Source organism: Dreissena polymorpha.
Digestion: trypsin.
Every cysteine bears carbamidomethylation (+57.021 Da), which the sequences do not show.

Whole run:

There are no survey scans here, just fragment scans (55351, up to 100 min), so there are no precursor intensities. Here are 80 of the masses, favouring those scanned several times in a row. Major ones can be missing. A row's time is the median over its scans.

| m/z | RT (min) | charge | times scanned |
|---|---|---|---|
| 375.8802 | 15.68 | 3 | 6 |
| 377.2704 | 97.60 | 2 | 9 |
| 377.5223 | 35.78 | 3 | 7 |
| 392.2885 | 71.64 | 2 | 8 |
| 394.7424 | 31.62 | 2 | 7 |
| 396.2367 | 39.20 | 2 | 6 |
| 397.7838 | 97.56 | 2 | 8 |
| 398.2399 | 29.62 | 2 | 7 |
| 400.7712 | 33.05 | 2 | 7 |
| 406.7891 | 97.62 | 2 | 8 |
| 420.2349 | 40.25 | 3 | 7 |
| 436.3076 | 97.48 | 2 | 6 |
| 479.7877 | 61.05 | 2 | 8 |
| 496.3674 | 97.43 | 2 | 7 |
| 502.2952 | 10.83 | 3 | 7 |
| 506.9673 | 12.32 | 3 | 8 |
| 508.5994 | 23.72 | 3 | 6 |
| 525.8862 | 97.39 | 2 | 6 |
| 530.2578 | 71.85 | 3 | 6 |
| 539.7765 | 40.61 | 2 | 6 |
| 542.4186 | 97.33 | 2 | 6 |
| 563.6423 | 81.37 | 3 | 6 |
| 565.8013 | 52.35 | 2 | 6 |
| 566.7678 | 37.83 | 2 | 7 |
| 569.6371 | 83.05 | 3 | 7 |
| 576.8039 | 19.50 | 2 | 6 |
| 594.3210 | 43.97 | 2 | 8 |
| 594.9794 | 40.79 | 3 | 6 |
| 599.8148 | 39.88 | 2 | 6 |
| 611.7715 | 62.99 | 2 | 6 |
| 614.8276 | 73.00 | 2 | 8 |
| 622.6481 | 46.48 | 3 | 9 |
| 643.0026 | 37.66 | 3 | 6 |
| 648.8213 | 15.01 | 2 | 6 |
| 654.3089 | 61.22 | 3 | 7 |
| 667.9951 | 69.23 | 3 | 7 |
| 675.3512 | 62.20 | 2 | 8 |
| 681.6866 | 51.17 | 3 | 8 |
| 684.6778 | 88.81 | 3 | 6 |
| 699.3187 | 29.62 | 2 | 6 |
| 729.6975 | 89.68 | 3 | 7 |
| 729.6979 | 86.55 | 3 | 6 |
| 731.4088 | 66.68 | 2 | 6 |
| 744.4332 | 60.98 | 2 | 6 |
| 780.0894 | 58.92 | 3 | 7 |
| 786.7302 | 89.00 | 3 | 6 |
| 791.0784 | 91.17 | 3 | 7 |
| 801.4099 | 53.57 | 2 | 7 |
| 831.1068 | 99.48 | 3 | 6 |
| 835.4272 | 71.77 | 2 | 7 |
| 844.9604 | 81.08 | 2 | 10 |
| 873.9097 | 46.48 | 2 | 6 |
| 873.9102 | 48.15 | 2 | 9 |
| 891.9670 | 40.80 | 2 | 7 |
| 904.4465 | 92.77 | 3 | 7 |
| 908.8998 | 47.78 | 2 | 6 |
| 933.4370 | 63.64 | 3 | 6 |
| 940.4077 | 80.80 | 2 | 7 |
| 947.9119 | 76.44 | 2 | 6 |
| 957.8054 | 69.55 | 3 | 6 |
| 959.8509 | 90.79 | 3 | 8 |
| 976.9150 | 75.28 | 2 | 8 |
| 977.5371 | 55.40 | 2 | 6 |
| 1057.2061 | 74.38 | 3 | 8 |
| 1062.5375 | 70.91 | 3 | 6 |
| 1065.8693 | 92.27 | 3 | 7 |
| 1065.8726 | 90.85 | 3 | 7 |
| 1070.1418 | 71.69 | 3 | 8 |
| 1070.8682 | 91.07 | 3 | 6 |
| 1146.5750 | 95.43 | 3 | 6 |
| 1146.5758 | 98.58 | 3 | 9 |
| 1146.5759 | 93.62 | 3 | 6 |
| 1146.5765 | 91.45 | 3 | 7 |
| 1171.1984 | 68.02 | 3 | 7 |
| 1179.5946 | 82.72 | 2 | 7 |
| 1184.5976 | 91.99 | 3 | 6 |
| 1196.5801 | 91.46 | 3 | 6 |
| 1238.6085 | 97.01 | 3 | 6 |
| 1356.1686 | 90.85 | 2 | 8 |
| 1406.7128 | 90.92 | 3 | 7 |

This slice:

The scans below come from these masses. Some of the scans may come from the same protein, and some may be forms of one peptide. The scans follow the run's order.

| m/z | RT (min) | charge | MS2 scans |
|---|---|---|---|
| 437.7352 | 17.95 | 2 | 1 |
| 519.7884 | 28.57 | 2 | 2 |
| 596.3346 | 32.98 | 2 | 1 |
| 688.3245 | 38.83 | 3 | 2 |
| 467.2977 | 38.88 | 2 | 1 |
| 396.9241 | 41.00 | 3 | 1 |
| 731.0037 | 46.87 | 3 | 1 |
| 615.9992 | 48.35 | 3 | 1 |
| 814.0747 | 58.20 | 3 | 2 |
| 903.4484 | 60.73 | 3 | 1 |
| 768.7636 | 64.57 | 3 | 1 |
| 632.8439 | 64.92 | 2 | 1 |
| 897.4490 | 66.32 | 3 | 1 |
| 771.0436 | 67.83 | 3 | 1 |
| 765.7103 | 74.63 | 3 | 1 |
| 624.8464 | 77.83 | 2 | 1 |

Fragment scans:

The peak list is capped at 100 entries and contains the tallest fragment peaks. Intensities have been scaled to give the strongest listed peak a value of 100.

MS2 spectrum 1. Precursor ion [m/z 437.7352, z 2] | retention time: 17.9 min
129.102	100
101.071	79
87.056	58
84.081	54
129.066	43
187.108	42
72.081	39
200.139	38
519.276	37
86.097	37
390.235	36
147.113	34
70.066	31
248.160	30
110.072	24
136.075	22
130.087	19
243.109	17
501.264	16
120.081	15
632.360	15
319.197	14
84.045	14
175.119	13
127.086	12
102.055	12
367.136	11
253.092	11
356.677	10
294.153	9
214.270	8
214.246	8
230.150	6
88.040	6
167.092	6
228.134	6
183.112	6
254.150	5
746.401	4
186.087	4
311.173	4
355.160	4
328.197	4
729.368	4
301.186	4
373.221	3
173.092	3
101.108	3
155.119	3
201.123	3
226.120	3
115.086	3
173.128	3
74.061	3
Ions assigned: y1 +K = 147.113 | y2 +T = 248.160 | y3 +A = 319.197 | y4 +A = 390.235 | y5 +E = 519.276 | y6 +I = 632.360 | y7 +N = 746.401 | b2 +GA = 129.066 | b3 +N = 243.109 | y1-H2O = 129.102 | y1-NH3 = 130.087 | y2-H2O = 230.150 | y3-H2O = 301.186 | y4-NH3^2+ = 187.108 | y5-H2O = 501.264 | a2 = 101.071 | internal AT = 173.092 | internal AN = 186.087 | internal NI-CO = 200.139 | internal NI = 228.134 | Imm-T = 74.061 | Imm-E-H2O = 84.045 | Imm-K-NH3 = 84.081 | Imm-L/I = 86.097 | Imm-N = 87.056 | Imm-K = 101.108 | Imm-E = 102.055
Leading candidate: GANIEAATK
Posterior probability: 99%

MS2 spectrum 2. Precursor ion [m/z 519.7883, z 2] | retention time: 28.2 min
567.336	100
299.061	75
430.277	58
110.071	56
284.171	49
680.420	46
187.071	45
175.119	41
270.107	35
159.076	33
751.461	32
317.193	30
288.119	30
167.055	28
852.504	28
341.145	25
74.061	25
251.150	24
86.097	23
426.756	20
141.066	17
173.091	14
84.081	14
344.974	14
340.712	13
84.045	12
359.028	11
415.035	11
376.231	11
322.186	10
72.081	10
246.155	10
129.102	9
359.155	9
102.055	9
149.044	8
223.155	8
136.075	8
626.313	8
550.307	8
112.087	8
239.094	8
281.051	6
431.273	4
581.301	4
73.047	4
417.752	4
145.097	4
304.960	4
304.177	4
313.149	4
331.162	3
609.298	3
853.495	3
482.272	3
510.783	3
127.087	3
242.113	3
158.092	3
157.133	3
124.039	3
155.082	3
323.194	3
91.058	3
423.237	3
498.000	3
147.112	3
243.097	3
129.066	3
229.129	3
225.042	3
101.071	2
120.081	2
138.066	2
Ions assigned: y1 +R = 175.119 | y2 +A = 246.155 | y3 +A = 317.193 | y4 +L = 430.277 | y5 +H = 567.336 | y5^2+ = 284.171 | y6 +L = 680.420 | y6^2+ = 340.712 | y7 +A = 751.461 | y7^2+ = 376.231 | y8 +T = 852.504 | y8^2+ = 426.756 | b2 +GE = 187.071 | b3 +T = 288.119 | b4 +A = 359.155 | b6 +LH = 609.298 | y1-NH3 = 158.092 | y2-NH3 = 229.129 | y5-NH3 = 550.307 | y8-H2O^2+ = 417.752 | y9-H2O^2+ = 482.272 | b3-H2O = 270.107 | b4-H2O = 341.145 | a2 = 159.076 | a4 = 331.162 | a6 = 581.301 | precursor-H2O^2+ = 510.783 | internal TA-CO = 145.097 | internal TA-H2O = 155.082 | internal TA = 173.091 | internal LH-CO = 223.155 | internal LH = 251.150 | internal ALH = 322.186 | internal TALH = 423.237 | Imm-T = 74.061 | Imm-E-H2O = 84.045 | Imm-L/I = 86.097 | Imm-E = 102.055 | Imm-H = 110.071 | Imm-R-NH3 = 112.087
Leading candidate: GETALHLAAR
Posterior probability: 99%

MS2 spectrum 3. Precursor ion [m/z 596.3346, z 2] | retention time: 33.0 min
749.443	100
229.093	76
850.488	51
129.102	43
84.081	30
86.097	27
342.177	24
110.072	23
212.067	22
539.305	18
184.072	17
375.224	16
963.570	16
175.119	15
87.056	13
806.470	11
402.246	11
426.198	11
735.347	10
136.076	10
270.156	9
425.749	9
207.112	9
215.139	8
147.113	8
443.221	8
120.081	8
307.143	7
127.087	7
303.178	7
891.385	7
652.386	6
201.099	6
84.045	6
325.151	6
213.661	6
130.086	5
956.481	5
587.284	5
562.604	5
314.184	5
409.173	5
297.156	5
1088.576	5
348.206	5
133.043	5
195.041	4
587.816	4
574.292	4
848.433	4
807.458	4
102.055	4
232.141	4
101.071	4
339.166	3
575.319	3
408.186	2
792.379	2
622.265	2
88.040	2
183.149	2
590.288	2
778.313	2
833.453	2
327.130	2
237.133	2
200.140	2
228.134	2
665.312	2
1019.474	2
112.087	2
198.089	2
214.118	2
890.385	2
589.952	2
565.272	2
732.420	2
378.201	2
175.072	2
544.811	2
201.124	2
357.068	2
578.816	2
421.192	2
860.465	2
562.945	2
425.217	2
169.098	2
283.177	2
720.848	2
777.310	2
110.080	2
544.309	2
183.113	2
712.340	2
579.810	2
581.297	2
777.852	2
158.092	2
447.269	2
Ions assigned: y1 +R = 175.119 | y2 +G = 232.141 | y3 +A = 303.178 | y4 +V = 402.246 | y5 +H = 539.305 | y5^2+ = 270.156 | y6 +L = 652.386 | y7 +P = 749.443 | y7^2+ = 375.224 | y8 +T = 850.488 | y8^2+ = 425.749 | y9 +I = 963.570 | b2 +NN = 229.093 | b3 +I = 342.177 | b4 +T = 443.221 | y1-NH3 = 158.092 | y7-NH3 = 732.420 | b2-NH3 = 212.067 | b3-NH3 = 325.151 | b4-H2O = 425.217 | b4-NH3 = 426.198 | a1 = 87.056 | a2 = 201.099 | a3 = 314.184 | precursor-NH3^2+ = 587.816 | internal NI-CO = 200.140 | internal IT = 215.139 | internal NI = 228.134 | internal HV = 237.133 | internal PLH = 348.206 | internal PLHV = 447.269 | Imm-L/I = 86.097 | Imm-H = 110.072 | Imm-R-NH3 = 112.087
Leading candidate: NNITPLHVAGR
Posterior probability: 99%

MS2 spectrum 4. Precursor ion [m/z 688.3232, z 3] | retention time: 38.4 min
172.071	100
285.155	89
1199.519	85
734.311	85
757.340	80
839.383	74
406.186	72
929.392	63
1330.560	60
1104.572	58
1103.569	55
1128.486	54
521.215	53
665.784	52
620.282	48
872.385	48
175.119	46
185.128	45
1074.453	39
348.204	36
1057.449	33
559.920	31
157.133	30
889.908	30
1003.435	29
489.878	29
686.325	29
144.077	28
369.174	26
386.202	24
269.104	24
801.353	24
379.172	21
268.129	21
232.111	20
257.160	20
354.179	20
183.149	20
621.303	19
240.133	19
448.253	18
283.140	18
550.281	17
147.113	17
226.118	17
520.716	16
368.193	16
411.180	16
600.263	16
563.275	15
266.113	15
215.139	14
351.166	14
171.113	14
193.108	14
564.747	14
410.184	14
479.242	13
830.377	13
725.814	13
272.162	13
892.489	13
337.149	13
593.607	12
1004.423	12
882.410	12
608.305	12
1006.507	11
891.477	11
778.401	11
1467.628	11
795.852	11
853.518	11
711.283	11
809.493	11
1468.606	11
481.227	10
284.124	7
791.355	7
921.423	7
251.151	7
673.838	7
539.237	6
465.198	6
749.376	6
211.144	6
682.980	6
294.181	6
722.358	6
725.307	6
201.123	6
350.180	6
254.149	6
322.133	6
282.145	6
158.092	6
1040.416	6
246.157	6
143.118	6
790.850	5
Ions assigned: y1 +R = 175.119 | y2 +A = 246.157 | y3 +C = 406.186 | y4 +D = 521.215 | y5 +V = 620.282 | y6 +H = 757.340 | y6^2+ = 379.172 | y8 +GD = 929.392 | y8^2+ = 465.198 | y9 +Q = 1057.449 | y10 +A = 1128.486 | y10^2+ = 564.747 | y11 +A = 1199.519 | y11^2+ = 600.263 | y12 +M = 1330.560 | y12^2+ = 665.784 | y13 +H = 1467.628 | y13^2+ = 734.311 | y14^2+ +L = 790.850 | y15^2+ +P = 839.383 | y16^2+ +T = 889.908 | y16^3+ = 593.607 | b2 +NG = 172.071 | b3 +L = 285.155 | b4 +T = 386.202 | b10 = 1006.507 | y1-NH3 = 158.092 | y9-NH3 = 1040.416 | y9-NH3^2+ = 520.716 | y13-H2O^2+ = 725.307 | y15-H2O^2+ = 830.377 | b3-NH3 = 268.129 | b4-H2O = 368.193 | b4-NH3 = 369.174 | a2 = 144.077 | a3 = 257.160 | internal GL-CO = 143.118 | internal GL = 171.113 | internal PL-CO = 183.149 | internal PL = 211.144 | internal LT = 215.139 | internal LH = 251.151 | internal GLT-H2O = 254.149 | internal GLT = 272.162 | internal PLH = 348.204 | internal HMAA = 411.180 | internal PLHM = 479.242 | internal PLHMA = 550.281 | y14^2+ isotope = 791.355
Leading candidate: NGLTPLHMAAQGDHVDCAR
Posterior probability: 99%
Looks chimeric with: IALSSQDNQPDLSKDTTAR, 3+, precursor 687.35. Ions: b2 = 185.128 | y4 = 448.253 | y5 = 563.275 | y7 = 778.401 | y10 = 1103.569

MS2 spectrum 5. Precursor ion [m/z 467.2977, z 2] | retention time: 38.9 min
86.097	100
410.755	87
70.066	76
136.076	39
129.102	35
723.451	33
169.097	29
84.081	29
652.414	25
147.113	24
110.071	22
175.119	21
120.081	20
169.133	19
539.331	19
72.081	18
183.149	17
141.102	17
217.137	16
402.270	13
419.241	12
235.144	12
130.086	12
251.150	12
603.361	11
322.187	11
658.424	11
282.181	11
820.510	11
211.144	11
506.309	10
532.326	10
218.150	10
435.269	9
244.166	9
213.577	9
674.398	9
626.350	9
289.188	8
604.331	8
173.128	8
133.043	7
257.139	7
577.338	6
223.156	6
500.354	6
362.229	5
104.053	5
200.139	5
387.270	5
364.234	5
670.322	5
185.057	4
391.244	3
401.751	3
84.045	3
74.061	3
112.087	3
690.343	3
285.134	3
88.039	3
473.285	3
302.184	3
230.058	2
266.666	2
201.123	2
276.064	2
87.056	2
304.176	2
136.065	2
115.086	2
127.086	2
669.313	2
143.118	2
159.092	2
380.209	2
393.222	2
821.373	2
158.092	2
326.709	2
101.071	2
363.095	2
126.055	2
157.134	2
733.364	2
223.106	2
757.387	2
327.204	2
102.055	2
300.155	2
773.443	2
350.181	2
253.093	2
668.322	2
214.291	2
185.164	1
Ions assigned: y1 +K = 147.113 | y2 +A = 218.150 | y3 +A = 289.188 | y4 +I = 402.270 | y5 +H = 539.331 | y6 +L = 652.414 | y6^2+ = 326.709 | y7 +A = 723.451 | y7^2+ = 362.229 | y8 +P = 820.510 | y8^2+ = 410.755 | b2 +LP = 211.144 | b3 +A = 282.181 | b5 +LH = 532.326 | b5^2+ = 266.666 | y1-H2O = 129.102 | y1-NH3 = 130.086 | y2-H2O = 200.139 | y2-NH3 = 201.123 | a2 = 183.149 | internal PA-CO = 141.102 | internal PA = 169.097 | internal LH-CO = 223.156 | internal LH = 251.150 | internal ALH = 322.187 | internal LHI = 364.234 | internal HIAA = 393.222 | internal PALH = 419.241 | internal ALHI = 435.269 | internal PALHIA = 603.361 | Imm-P = 70.066 | Imm-K-NH3 = 84.081 | Imm-L/I = 86.097 | Imm-H = 110.071
Leading candidate: LPALHIAAK
Posterior probability: 99%
Looks chimeric with: CDSALLVR, 2+, precursor 467.24. Ions: y1 = 175.119 | b2 = 276.064 | b3 = 363.095 | y3 = 387.270 | y4 = 500.354 | y6 = 658.424

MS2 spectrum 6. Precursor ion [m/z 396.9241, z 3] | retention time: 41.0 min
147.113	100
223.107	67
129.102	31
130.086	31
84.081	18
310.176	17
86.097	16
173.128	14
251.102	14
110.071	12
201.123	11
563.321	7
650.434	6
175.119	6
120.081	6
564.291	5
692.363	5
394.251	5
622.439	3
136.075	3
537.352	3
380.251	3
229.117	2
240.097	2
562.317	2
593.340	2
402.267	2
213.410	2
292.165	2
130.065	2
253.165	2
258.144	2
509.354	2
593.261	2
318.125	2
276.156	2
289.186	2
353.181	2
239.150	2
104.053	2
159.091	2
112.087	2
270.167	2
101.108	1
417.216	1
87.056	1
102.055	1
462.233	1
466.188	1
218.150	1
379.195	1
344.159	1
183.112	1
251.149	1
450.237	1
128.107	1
Compared with scan 5, this peptide measures about 255.17 Da heavier. The peaks in common include scan 5's y1, y2, y3 and y4. Shifted by that mass, divided by the ion's charge: that scan's b3 to 537.352 (b5 here), b5^2+ to 394.251 (b7^2+ here).
Ions assigned: y1 +K = 147.113 | y2 +A = 218.150 | y3 +A = 289.186 | y4 +I = 402.267 | y5^2+ +H = 270.167 | b5 = 537.352 | b6 +L = 650.434 | b7^2+ +H = 394.251 | y1-H2O = 129.102 | y1-NH3 = 130.086 | y2-NH3 = 201.123 | b2-NH3 = 239.150 | b2-NH3^2+ = 120.081 | a5 = 509.354 | a6 = 622.439 | internal LH = 251.149 | Imm-K-NH3 = 84.081 | Imm-L/I = 86.097 | Imm-K = 101.108 | Imm-H = 110.071 | Imm-R-NH3 = 112.087
Leading candidate: VRLPALHIAAK
Posterior probability: 99%

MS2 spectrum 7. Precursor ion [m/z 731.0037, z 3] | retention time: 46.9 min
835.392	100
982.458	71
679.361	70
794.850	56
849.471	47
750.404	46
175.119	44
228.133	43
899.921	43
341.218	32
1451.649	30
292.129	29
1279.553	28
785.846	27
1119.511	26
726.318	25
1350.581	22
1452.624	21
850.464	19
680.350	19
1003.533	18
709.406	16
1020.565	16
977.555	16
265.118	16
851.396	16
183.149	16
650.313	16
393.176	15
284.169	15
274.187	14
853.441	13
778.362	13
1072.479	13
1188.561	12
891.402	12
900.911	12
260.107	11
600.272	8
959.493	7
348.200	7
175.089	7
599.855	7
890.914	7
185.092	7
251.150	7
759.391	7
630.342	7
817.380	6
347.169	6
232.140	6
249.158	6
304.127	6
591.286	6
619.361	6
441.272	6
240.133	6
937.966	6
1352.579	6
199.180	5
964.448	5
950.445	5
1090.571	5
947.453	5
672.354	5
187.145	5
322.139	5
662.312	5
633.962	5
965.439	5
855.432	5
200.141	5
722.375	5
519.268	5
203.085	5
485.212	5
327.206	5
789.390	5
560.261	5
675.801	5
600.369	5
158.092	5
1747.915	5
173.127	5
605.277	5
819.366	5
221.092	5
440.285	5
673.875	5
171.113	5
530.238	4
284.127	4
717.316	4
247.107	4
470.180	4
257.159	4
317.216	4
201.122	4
Ions assigned: y1 +R = 175.119 | y2 +V = 274.187 | y4 +NM = 519.268 | y5 +M = 650.313 | y6 +Q = 778.362 | y7 +G = 835.392 | y8 +F = 982.458 | y9 +H = 1119.511 | y9^2+ = 560.261 | y10 +C = 1279.553 | y11 +A = 1350.581 | y11^2+ = 675.801 | y12 +T = 1451.649 | y12^2+ = 726.318 | y13^2+ +H = 794.850 | y14^2+ +L = 851.396 | y15^2+ +P = 899.921 | y16^2+ +T = 950.445 | y16^3+ = 633.962 | b3 +AGY = 292.129 | b4 +T = 393.176 | b10 = 1072.479 | b11^2+ +H = 605.277 | y1-NH3 = 158.092 | y2-NH3 = 257.159 | y8-NH3 = 965.439 | y12-H2O^2+ = 717.316 | y13-H2O^2+ = 785.846 | y15-H2O^2+ = 890.914 | y15-NH3^2+ = 891.402 | b7-H2O = 722.375 | internal GY = 221.092 | internal YT-H2O = 247.107 | internal LH = 251.150 | internal QM = 260.107 | internal YT = 265.118 | internal GYT-H2O = 304.127 | internal GYT = 322.139 | internal PLH = 348.200 | internal HTAC = 470.180
Leading candidate: AGYTPLHTACHFGQMNMVR
Posterior probability: 99%

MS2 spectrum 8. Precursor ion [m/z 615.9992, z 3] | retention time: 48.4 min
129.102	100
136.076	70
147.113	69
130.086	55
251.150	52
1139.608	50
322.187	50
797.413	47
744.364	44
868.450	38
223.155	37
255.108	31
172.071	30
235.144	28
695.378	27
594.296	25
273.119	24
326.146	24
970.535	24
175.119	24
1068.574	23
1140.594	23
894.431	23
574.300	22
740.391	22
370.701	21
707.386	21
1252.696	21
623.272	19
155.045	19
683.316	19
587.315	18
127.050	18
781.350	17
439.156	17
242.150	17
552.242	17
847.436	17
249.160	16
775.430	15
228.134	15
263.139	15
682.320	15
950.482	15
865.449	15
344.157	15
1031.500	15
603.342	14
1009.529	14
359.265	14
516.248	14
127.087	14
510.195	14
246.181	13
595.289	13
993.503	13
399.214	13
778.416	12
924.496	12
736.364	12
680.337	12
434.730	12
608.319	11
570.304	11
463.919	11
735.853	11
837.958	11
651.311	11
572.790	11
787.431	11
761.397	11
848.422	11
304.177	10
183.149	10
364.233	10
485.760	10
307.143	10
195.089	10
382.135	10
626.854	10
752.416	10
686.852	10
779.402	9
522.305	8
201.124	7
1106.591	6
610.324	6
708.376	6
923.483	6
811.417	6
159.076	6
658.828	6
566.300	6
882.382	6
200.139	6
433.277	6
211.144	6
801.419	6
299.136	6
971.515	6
Ions assigned: y1 +K = 147.113 | y2 +V = 246.181 | y3 +I = 359.265 | y5 +ED = 603.342 | y6 +H = 740.391 | y6^2+ = 370.701 | y7 +G = 797.413 | y7^2+ = 399.214 | y8 +A = 868.450 | y8^2+ = 434.730 | y10 +SL = 1068.574 | y11 +A = 1139.608 | y11^2+ = 570.304 | y12 +I = 1252.696 | y12^2+ = 626.854 | y13^2+ +H = 695.378 | y15^2+ +AL = 787.431 | y16^2+ +T = 837.958 | b2 +GN = 172.071 | b3 +T = 273.119 | b4 +A = 344.157 | b6 +LH = 594.296 | b7 +I = 707.386 | b8 +A = 778.416 | b9 +S = 865.449 | b12 +LAG = 1106.591 | b14^2+ +HE = 686.852 | b15^2+ +D = 744.364 | y1-H2O = 129.102 | y1-NH3 = 130.086 | y7-H2O = 779.402 | b2-NH3 = 155.045 | b3-H2O = 255.108 | b4-H2O = 326.146 | b8-NH3 = 761.397 | b9-H2O = 847.436 | b9-NH3 = 848.422 | b15-NH3^2+ = 735.853 | a6 = 566.300 | precursor-NH3^3+ = 610.324 | internal AS = 159.076 | internal GH = 195.089 | internal SL = 201.124 | internal LH-CO = 223.155 | internal LAG = 242.150 | internal LH = 251.150 | internal ALH = 322.187 | internal LHI = 364.233 | internal HED = 382.135 | internal GHED = 439.156
Leading candidate: GNTALHIASLAGHEDIVK
Posterior probability: 99%

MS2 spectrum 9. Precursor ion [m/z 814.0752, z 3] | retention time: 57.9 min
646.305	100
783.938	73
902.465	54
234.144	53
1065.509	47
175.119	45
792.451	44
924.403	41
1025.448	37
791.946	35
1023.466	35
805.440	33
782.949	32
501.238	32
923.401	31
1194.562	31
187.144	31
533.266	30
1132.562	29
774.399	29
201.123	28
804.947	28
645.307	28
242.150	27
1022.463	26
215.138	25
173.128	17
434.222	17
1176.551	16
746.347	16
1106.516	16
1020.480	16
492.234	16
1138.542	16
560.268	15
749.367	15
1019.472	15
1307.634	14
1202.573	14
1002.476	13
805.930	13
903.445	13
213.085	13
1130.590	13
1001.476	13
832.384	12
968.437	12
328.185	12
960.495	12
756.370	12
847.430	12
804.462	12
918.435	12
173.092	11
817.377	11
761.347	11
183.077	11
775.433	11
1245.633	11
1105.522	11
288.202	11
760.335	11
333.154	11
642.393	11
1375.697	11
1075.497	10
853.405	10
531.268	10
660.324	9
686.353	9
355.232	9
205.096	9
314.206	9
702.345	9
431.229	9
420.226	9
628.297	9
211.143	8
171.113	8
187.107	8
Ions assigned: y2 +SK = 234.144 | y4 +AE = 434.222 | y6 +PD = 646.305 | y7 +K = 774.399 | y9 +GA = 902.465 | y10 +Y = 1065.509 | y10^2+ = 533.266 | y11 +E = 1194.562 | y12 +L = 1307.634 | y16^2+ = 847.430 | b6 = 746.347 | b7 +A = 817.377 | b8 +T = 918.435 | b9 +T = 1019.472 | b10 +L = 1132.562 | b11 +L = 1245.633 | y3-H2O^2+ = 173.092 | y6-H2O = 628.297 | y11-H2O = 1176.551 | y13-NH3^2+ = 702.345 | b9-H2O = 1001.476 | b9-NH3 = 1002.476 | b9-H2O^2+ = 501.238 | b21-NH3^2+ = 1138.542 | internal YGAK = 420.226 | b9 isotope = 1020.480
Leading candidate: KNQM(ox)DIATTLLEYGAKPDAESK with an M+1 precursor
Posterior probability: 99%

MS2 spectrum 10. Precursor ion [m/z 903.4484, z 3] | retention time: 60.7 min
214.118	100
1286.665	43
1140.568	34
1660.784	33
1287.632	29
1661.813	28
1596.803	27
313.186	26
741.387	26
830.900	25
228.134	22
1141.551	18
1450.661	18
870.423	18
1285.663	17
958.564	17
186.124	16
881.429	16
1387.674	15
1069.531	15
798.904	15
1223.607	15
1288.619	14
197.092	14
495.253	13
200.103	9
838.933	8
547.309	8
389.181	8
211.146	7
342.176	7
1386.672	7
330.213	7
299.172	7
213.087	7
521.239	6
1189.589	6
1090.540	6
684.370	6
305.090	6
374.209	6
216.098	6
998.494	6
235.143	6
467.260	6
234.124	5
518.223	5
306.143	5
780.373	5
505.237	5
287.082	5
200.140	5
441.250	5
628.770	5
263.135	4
Ions assigned: y5 = 547.309 | y6 +H = 684.370 | y8 +EG = 870.423 | y9 +Q = 998.494 | y10 +A = 1069.531 | y11 +A = 1140.568 | y13 +YM(ox) = 1450.661 | y15 +PL = 1660.784 | y15^2+ = 830.900 | y16^2+ +T = 881.429 | b2 +VN = 214.118 | b3 +V = 313.186 | b4 +Q = 441.250 | b7 +AQT = 741.387 | y12-CH4SO = 1223.607 | y13-CH4SO = 1386.672 | y15-CH4SO = 1596.803 | y15-CH4SO^2+ = 798.904 | b2-NH3 = 197.092 | b5-NH3 = 495.253 | a2 = 186.124 | internal QA = 200.103 | internal VQ-CO = 200.140 | internal PL = 211.146 | internal VQ = 228.134 | internal VQA = 299.172 | internal TGF = 306.143 | internal NVQ = 342.176 | internal PLY = 374.209 | internal PLYM(ox) = 521.239 | y13-CH4SO isotope = 1387.674
Leading candidate: VNVQAQTGFTPLYM(ox)AAQEGHSDVVK with an M+2 precursor
Posterior probability: 98%

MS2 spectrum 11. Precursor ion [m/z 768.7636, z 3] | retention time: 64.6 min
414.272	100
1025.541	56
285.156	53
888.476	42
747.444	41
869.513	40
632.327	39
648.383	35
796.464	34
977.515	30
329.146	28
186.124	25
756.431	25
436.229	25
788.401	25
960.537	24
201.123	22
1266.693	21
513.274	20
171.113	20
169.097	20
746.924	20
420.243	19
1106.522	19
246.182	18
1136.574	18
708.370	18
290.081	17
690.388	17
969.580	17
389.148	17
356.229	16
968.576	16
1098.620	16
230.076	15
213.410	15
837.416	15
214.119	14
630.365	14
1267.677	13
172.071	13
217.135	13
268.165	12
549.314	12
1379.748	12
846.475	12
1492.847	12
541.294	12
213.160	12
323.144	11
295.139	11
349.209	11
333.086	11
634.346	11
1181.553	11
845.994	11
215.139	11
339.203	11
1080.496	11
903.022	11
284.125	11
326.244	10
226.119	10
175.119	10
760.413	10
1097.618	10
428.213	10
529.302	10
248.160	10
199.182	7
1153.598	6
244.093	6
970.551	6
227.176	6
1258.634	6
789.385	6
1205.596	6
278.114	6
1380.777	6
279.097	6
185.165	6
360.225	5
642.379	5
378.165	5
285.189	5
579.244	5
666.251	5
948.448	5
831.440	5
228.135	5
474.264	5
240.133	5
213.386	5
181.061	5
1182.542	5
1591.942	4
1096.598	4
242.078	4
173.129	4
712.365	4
Ions assigned: y2 +TK = 248.160 | y3 +T = 349.209 | y4 +A = 420.243 | y6 +PD = 632.327 | y7 +K = 760.413 | y9 +GA = 888.476 | y10 +H = 1025.541 | y10^2+ = 513.274 | y11 +Q = 1153.598 | y12 +L = 1266.693 | y13 +L = 1379.748 | y13^2+ = 690.388 | y14 +L = 1492.847 | y14^2+ = 746.924 | y15 +V = 1591.942 | y15^2+ = 796.464 | y16^2+ +V = 845.994 | y17^2+ +N = 903.022 | y18^2+ +D = 960.537 | b2 +LG = 171.113 | b3 +N = 285.156 | b7 = 712.365 | y9-NH3^2+ = 436.229 | y11-NH3 = 1136.574 | internal PDA = 284.125 | internal QHG = 323.144 | internal VLL = 326.244 | internal NVD = 329.146 | internal VDNV = 428.213
Leading candidate: LGNVDNVVLLLQHGAKPDATTK with an M+1 precursor
Posterior probability: 99%

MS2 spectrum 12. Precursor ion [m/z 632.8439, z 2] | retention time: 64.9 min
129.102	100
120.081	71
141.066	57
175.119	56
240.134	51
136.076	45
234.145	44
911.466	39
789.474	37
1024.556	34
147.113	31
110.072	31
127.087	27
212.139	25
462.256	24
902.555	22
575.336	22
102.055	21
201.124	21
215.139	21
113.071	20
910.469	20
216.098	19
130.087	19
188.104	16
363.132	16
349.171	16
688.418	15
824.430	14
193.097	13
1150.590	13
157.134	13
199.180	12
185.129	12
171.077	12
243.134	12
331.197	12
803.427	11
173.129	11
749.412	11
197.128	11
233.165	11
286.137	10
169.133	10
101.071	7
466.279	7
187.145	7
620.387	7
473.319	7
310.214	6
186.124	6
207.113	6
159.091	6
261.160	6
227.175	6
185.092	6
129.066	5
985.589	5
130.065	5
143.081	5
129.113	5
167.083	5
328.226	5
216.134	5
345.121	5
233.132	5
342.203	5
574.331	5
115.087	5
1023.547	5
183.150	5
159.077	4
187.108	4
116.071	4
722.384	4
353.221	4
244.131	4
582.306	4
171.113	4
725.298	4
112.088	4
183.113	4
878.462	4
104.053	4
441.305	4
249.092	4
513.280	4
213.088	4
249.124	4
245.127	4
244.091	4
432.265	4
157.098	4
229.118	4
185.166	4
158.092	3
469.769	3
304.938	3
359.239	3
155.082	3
Ions assigned: y1 +K = 147.113 | y2 +S = 234.145 | y3 +D = 349.171 | y4 +L = 462.256 | y5 +L = 575.336 | y6 +L = 688.418 | y7 +T = 789.474 | y8 +I = 902.555 | b2 +NT = 216.098 | b3 +M(ox) = 363.132 | b7 = 803.427 | y1-H2O = 129.102 | y1-NH3 = 130.087 | y2-H2O = 216.134 | y9-CH4SO = 985.589 | b3-H2O = 345.121 | a2 = 188.104 | internal LLD = 342.203 | internal ITLL = 441.305 | Imm-M = 104.053
Leading candidate: NTM(ox)ITLLLDSK
Posterior probability: 99%

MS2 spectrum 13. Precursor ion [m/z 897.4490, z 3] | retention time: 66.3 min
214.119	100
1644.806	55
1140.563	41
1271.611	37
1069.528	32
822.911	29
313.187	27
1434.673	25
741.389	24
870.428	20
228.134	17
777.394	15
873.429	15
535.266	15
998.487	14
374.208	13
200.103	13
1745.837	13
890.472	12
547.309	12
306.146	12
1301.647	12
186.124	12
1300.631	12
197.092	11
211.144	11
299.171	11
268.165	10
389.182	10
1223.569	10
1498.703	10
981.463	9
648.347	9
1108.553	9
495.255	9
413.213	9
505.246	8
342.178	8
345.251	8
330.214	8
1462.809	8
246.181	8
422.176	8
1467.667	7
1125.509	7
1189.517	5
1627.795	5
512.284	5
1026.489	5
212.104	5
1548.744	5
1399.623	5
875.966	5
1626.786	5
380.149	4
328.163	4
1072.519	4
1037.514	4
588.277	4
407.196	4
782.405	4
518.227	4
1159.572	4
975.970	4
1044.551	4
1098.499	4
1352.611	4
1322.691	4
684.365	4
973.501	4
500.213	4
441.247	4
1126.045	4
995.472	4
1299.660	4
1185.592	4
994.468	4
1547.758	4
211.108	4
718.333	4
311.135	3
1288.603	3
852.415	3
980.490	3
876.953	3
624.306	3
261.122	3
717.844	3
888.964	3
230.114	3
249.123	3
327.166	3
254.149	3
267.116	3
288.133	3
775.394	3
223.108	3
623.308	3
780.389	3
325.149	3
Ions assigned: y2 +VK = 246.181 | y3 +V = 345.251 | y5 +SD = 547.309 | y6 +H = 684.365 | y8 +EG = 870.428 | y9 +Q = 998.487 | y10 +A = 1069.528 | y10^2+ = 535.266 | y11 +A = 1140.563 | y12 +M = 1271.611 | y13 +Y = 1434.673 | y13^2+ = 717.844 | y14 +L = 1547.758 | y15 +P = 1644.806 | y15^2+ = 822.911 | y16 +T = 1745.837 | y16^2+ = 873.429 | b2 +VN = 214.119 | b3 +V = 313.187 | b4 +Q = 441.247 | b5 +A = 512.284 | b7 +QT = 741.389 | b20^2+ = 1072.519 | y8-H2O = 852.415 | y9-H2O = 980.490 | y9-NH3 = 981.463 | y15-H2O = 1626.786 | y15-NH3 = 1627.795 | b2-NH3 = 197.092 | b5-NH3 = 495.255 | b6-NH3 = 623.308 | b8-H2O = 780.389 | a2 = 186.124 | internal QA = 200.103 | internal PL = 211.144 | internal QT-H2O = 212.104 | internal QT = 230.114 | internal FT = 249.123 | internal TGF-H2O = 288.133 | internal VQA = 299.171 | internal TGF = 306.146 | internal QAQ = 328.163 | internal NVQ = 342.178 | internal PLY = 374.208 | internal TGFT = 407.196 | internal NVQA = 413.213 | internal PLYM = 505.246
Leading candidate: VNVQAQTGFTPLYMAAQEGHSDVVK
Posterior probability: 99%
Looks chimeric with: GIGTDEDAM(ox)IEILCSR, 2+, precursor 898.41. Ions: b3 = 228.134 | y5 = 648.347 | y6 = 777.394 | y7 = 890.472 | y8 = 1037.514 | y9 = 1108.553 | y10 = 1223.569 | y11 = 1352.611

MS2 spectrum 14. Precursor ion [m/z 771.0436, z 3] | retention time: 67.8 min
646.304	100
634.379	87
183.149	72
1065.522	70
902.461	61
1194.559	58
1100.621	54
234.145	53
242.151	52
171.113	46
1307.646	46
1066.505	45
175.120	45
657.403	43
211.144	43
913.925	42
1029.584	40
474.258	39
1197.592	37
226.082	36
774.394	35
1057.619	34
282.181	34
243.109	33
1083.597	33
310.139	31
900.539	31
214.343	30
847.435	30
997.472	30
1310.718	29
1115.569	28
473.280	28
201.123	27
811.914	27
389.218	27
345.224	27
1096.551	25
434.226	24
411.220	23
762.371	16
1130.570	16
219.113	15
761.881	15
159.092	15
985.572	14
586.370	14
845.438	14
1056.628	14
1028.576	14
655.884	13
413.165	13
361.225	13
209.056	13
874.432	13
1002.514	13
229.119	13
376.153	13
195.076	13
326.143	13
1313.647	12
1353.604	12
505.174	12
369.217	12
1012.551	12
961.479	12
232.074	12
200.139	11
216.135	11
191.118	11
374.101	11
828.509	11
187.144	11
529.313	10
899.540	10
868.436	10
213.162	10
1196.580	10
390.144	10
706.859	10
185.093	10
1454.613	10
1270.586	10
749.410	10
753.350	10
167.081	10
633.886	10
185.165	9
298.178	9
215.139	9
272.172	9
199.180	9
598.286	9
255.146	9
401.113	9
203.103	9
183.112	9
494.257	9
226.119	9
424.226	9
Ions assigned: y2 +SK = 234.145 | y4 +AE = 434.226 | y6 +PD = 646.304 | y7 +K = 774.394 | y8 +A = 845.438 | y9 +G = 902.461 | y10 +Y = 1065.522 | y11 +E = 1194.559 | y12 +L = 1307.646 | y15^2+ +TTL = 811.914 | y16^2+ +A = 847.435 | y18^2+ +DI = 961.479 | b2 +NQ = 243.109 | b3 +M(ox) = 390.144 | b4 +D = 505.174 | y2-H2O = 216.135 | b2-NH3 = 226.082 | b3-CH4SO = 326.143 | internal M(ox)DI = 376.153 | internal PDAE = 413.165
Leading candidate: NQM(ox)DIATTLLEYGAKPDAESK
Posterior probability: 99%

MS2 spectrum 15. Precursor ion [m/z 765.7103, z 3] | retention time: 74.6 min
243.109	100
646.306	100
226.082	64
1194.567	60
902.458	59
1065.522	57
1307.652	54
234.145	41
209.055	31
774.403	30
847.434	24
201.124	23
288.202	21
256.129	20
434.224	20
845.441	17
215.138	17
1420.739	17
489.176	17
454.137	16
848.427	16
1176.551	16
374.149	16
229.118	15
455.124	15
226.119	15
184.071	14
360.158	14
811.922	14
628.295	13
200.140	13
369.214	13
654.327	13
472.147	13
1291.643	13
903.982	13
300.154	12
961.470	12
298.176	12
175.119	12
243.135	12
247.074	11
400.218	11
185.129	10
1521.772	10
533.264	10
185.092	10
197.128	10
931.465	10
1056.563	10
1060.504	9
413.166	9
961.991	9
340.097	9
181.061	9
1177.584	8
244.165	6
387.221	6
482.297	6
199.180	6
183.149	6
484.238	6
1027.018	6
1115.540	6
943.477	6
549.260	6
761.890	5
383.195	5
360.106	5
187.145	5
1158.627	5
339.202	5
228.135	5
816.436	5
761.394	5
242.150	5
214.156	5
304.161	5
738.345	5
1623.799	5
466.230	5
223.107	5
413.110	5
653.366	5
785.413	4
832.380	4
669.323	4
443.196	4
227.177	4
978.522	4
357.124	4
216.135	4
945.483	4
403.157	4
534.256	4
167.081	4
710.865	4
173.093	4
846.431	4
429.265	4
Relative to scan 14, the neutral mass is about 16.00 Da lighter. Recurring here: that scan's y7, y8, y9, y10, y11, y12, y15^2+ and y16^2+. Moved by the same mass: scan 14's b3 to 374.149, b4 to 489.176.
Ions assigned: y2 +SK = 234.145 | y4 +AE = 434.224 | y5 +D = 549.260 | y6 +P = 646.306 | y7 +K = 774.403 | y8 +A = 845.441 | y9 +G = 902.458 | y10 +Y = 1065.522 | y10^2+ = 533.264 | y11 +E = 1194.567 | y12 +L = 1307.652 | y12^2+ = 654.327 | y13 +L = 1420.739 | y13^2+ = 710.865 | y14 +T = 1521.772 | y14^2+ = 761.394 | y15^2+ +T = 811.922 | y16^2+ +A = 847.434 | y17^2+ +I = 903.982 | y19^2+ +MD = 1027.018 | b2 +NQ = 243.109 | b3 +M = 374.149 | b4 +D = 489.176 | b17^2+ = 931.465 | y2-H2O = 216.135 | y3-H2O^2+ = 173.093 | y6-H2O = 628.295 | y11-H2O = 1176.551 | b2-NH3 = 226.082 | b3-NH3 = 357.124 | b4-NH3 = 472.147 | internal IA = 185.129 | internal TL-CO = 187.145 | internal TL-H2O = 197.128 | internal LL-CO = 199.180 | internal AK = 200.140 | internal DI-CO = 201.124 | internal TL = 215.138 | internal LL = 227.177 | internal DI = 229.118 | internal LE = 243.135 | internal MD = 247.074 | internal DIA = 300.154 | internal MDI = 360.158 | internal IATT = 387.221 | internal PDAE = 413.166 | y14^2+ isotope = 761.890
Leading candidate: NQMDIATTLLEYGAKPDAESK
Posterior probability: 99%

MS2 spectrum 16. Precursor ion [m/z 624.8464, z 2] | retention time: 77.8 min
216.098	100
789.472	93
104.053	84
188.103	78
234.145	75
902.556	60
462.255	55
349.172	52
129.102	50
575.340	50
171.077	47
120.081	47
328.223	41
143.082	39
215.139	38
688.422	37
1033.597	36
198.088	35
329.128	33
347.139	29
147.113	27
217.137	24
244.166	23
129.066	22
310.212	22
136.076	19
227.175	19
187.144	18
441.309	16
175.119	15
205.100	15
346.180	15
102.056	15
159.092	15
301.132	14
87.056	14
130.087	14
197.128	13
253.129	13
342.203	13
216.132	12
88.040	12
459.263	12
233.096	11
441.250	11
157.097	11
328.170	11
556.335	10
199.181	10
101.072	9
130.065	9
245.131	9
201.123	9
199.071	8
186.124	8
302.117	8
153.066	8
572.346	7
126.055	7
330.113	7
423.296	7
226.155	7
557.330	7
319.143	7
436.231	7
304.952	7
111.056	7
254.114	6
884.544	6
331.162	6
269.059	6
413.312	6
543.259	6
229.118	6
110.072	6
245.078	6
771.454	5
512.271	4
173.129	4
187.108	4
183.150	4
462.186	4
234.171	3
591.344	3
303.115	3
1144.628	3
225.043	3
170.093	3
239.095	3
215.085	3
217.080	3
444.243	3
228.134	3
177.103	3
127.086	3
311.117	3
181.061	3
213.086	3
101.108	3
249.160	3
Relative to scan 12, this peptide measures about 15.99 Da lighter. The peaks in common include scan 12's y1, y2, y3, y4, y5, y6, y7 and y8. Moved by the same mass: scan 12's b3 to 347.139.
Ions assigned: y1 +K = 147.113 | y2 +S = 234.145 | y3 +D = 349.172 | y4 +L = 462.255 | y5 +L = 575.340 | y6 +L = 688.422 | y7 +T = 789.472 | y8 +I = 902.556 | y9 +M = 1033.597 | b2 +NT = 216.098 | b3 +M = 347.139 | y1-H2O = 129.102 | y1-NH3 = 130.087 | y2-H2O = 216.132 | y3-H2O = 331.162 | y4-H2O = 444.243 | y5-H2O = 557.330 | y7-H2O = 771.454 | y8-H2O = 884.544 | b2-H2O = 198.088 | b2-NH3 = 199.071 | b3-H2O = 329.128 | b3-NH3 = 330.113 | b5-H2O = 543.259 | a1 = 87.056 | a2 = 188.103 | a3 = 319.143 | internal IT-CO = 187.144 | internal IT-H2O = 197.128 | internal LL-CO = 199.181 | internal LD-CO = 201.123 | internal TM-CO = 205.100 | internal TM-H2O = 215.085 | internal IT = 215.139 | internal MI-CO = 217.137 | internal LL = 227.175 | internal LD = 229.118 | internal TM = 233.096 | internal MI = 245.131 | internal ITL-H2O = 310.212 | internal TMI-H2O = 328.170 | internal ITL = 328.223 | internal LLD = 342.203 | internal TMI = 346.180 | internal ITLL = 441.309 | internal MITL = 459.263 | Imm-D = 88.040 | Imm-K = 101.108 | Imm-M = 104.053
Leading candidate: NTMITLLLDSK
Posterior probability: 99%

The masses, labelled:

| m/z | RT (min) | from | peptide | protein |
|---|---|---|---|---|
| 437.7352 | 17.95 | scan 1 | GANIEAATK | Ankyrin (A0A9D4RKC4) |
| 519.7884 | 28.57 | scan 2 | GETALHLAAR | Ankyrin (A0A9D4RKC4) |
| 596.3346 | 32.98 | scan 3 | NNITPLHVAGR | Ankyrin (A0A9D4RKC4) |
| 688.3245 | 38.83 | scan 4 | NGLTPLHMAAQGDHVDCAR | Ankyrin (A0A9D4RKC4) |
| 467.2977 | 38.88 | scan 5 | LPALHIAAK | Ankyrin (A0A9D4RKC4) |
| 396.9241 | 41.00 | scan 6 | VRLPALHIAAK | Ankyrin (A0A9D4RKC4) |
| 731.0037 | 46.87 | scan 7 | AGYTPLHTACHFGQMNMVR | Ankyrin (A0A9D4RKC4) |
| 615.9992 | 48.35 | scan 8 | GNTALHIASLAGHEDIVK | Ankyrin (A0A9D4RKC4) |
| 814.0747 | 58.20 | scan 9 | KNQM(ox)DIATTLLEYGAKPDAESK with an M+1 precursor | Ankyrin (A0A9D4RKC4) |
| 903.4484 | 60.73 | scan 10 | VNVQAQTGFTPLYM(ox)AAQEGHSDVVK with an M+2 precursor | Ankyrin (A0A9D4RKC4) |
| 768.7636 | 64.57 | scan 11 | LGNVDNVVLLLQHGAKPDATTK with an M+1 precursor | Ankyrin (A0A9D4RKC4) |
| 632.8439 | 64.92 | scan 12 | NTM(ox)ITLLLDSK | Ankyrin (A0A9D4RKC4) |
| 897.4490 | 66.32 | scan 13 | VNVQAQTGFTPLYMAAQEGHSDVVK | Ankyrin (A0A9D4RKC4) |
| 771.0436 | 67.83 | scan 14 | NQM(ox)DIATTLLEYGAKPDAESK | Ankyrin (A0A9D4RKC4) |
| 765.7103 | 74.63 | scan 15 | NQMDIATTLLEYGAKPDAESK | Ankyrin (A0A9D4RKC4) |
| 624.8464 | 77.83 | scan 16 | NTMITLLLDSK | Ankyrin (A0A9D4RKC4) |

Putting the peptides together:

- Scans 1, 2, 3, 4, 5, 6, 7, 8, 9, 10, 11, 12, 13, 14, 15 and 16: 13 peptides of Ankyrin (DPMN_032706, A0A9D4RKC4). These scans cover residues 72-80, 82-99, 108-132, 176-186, 243-253, 257-267, 309-327, 442-451, 485-506, 617-638 and 715-733 of its 1138 residues.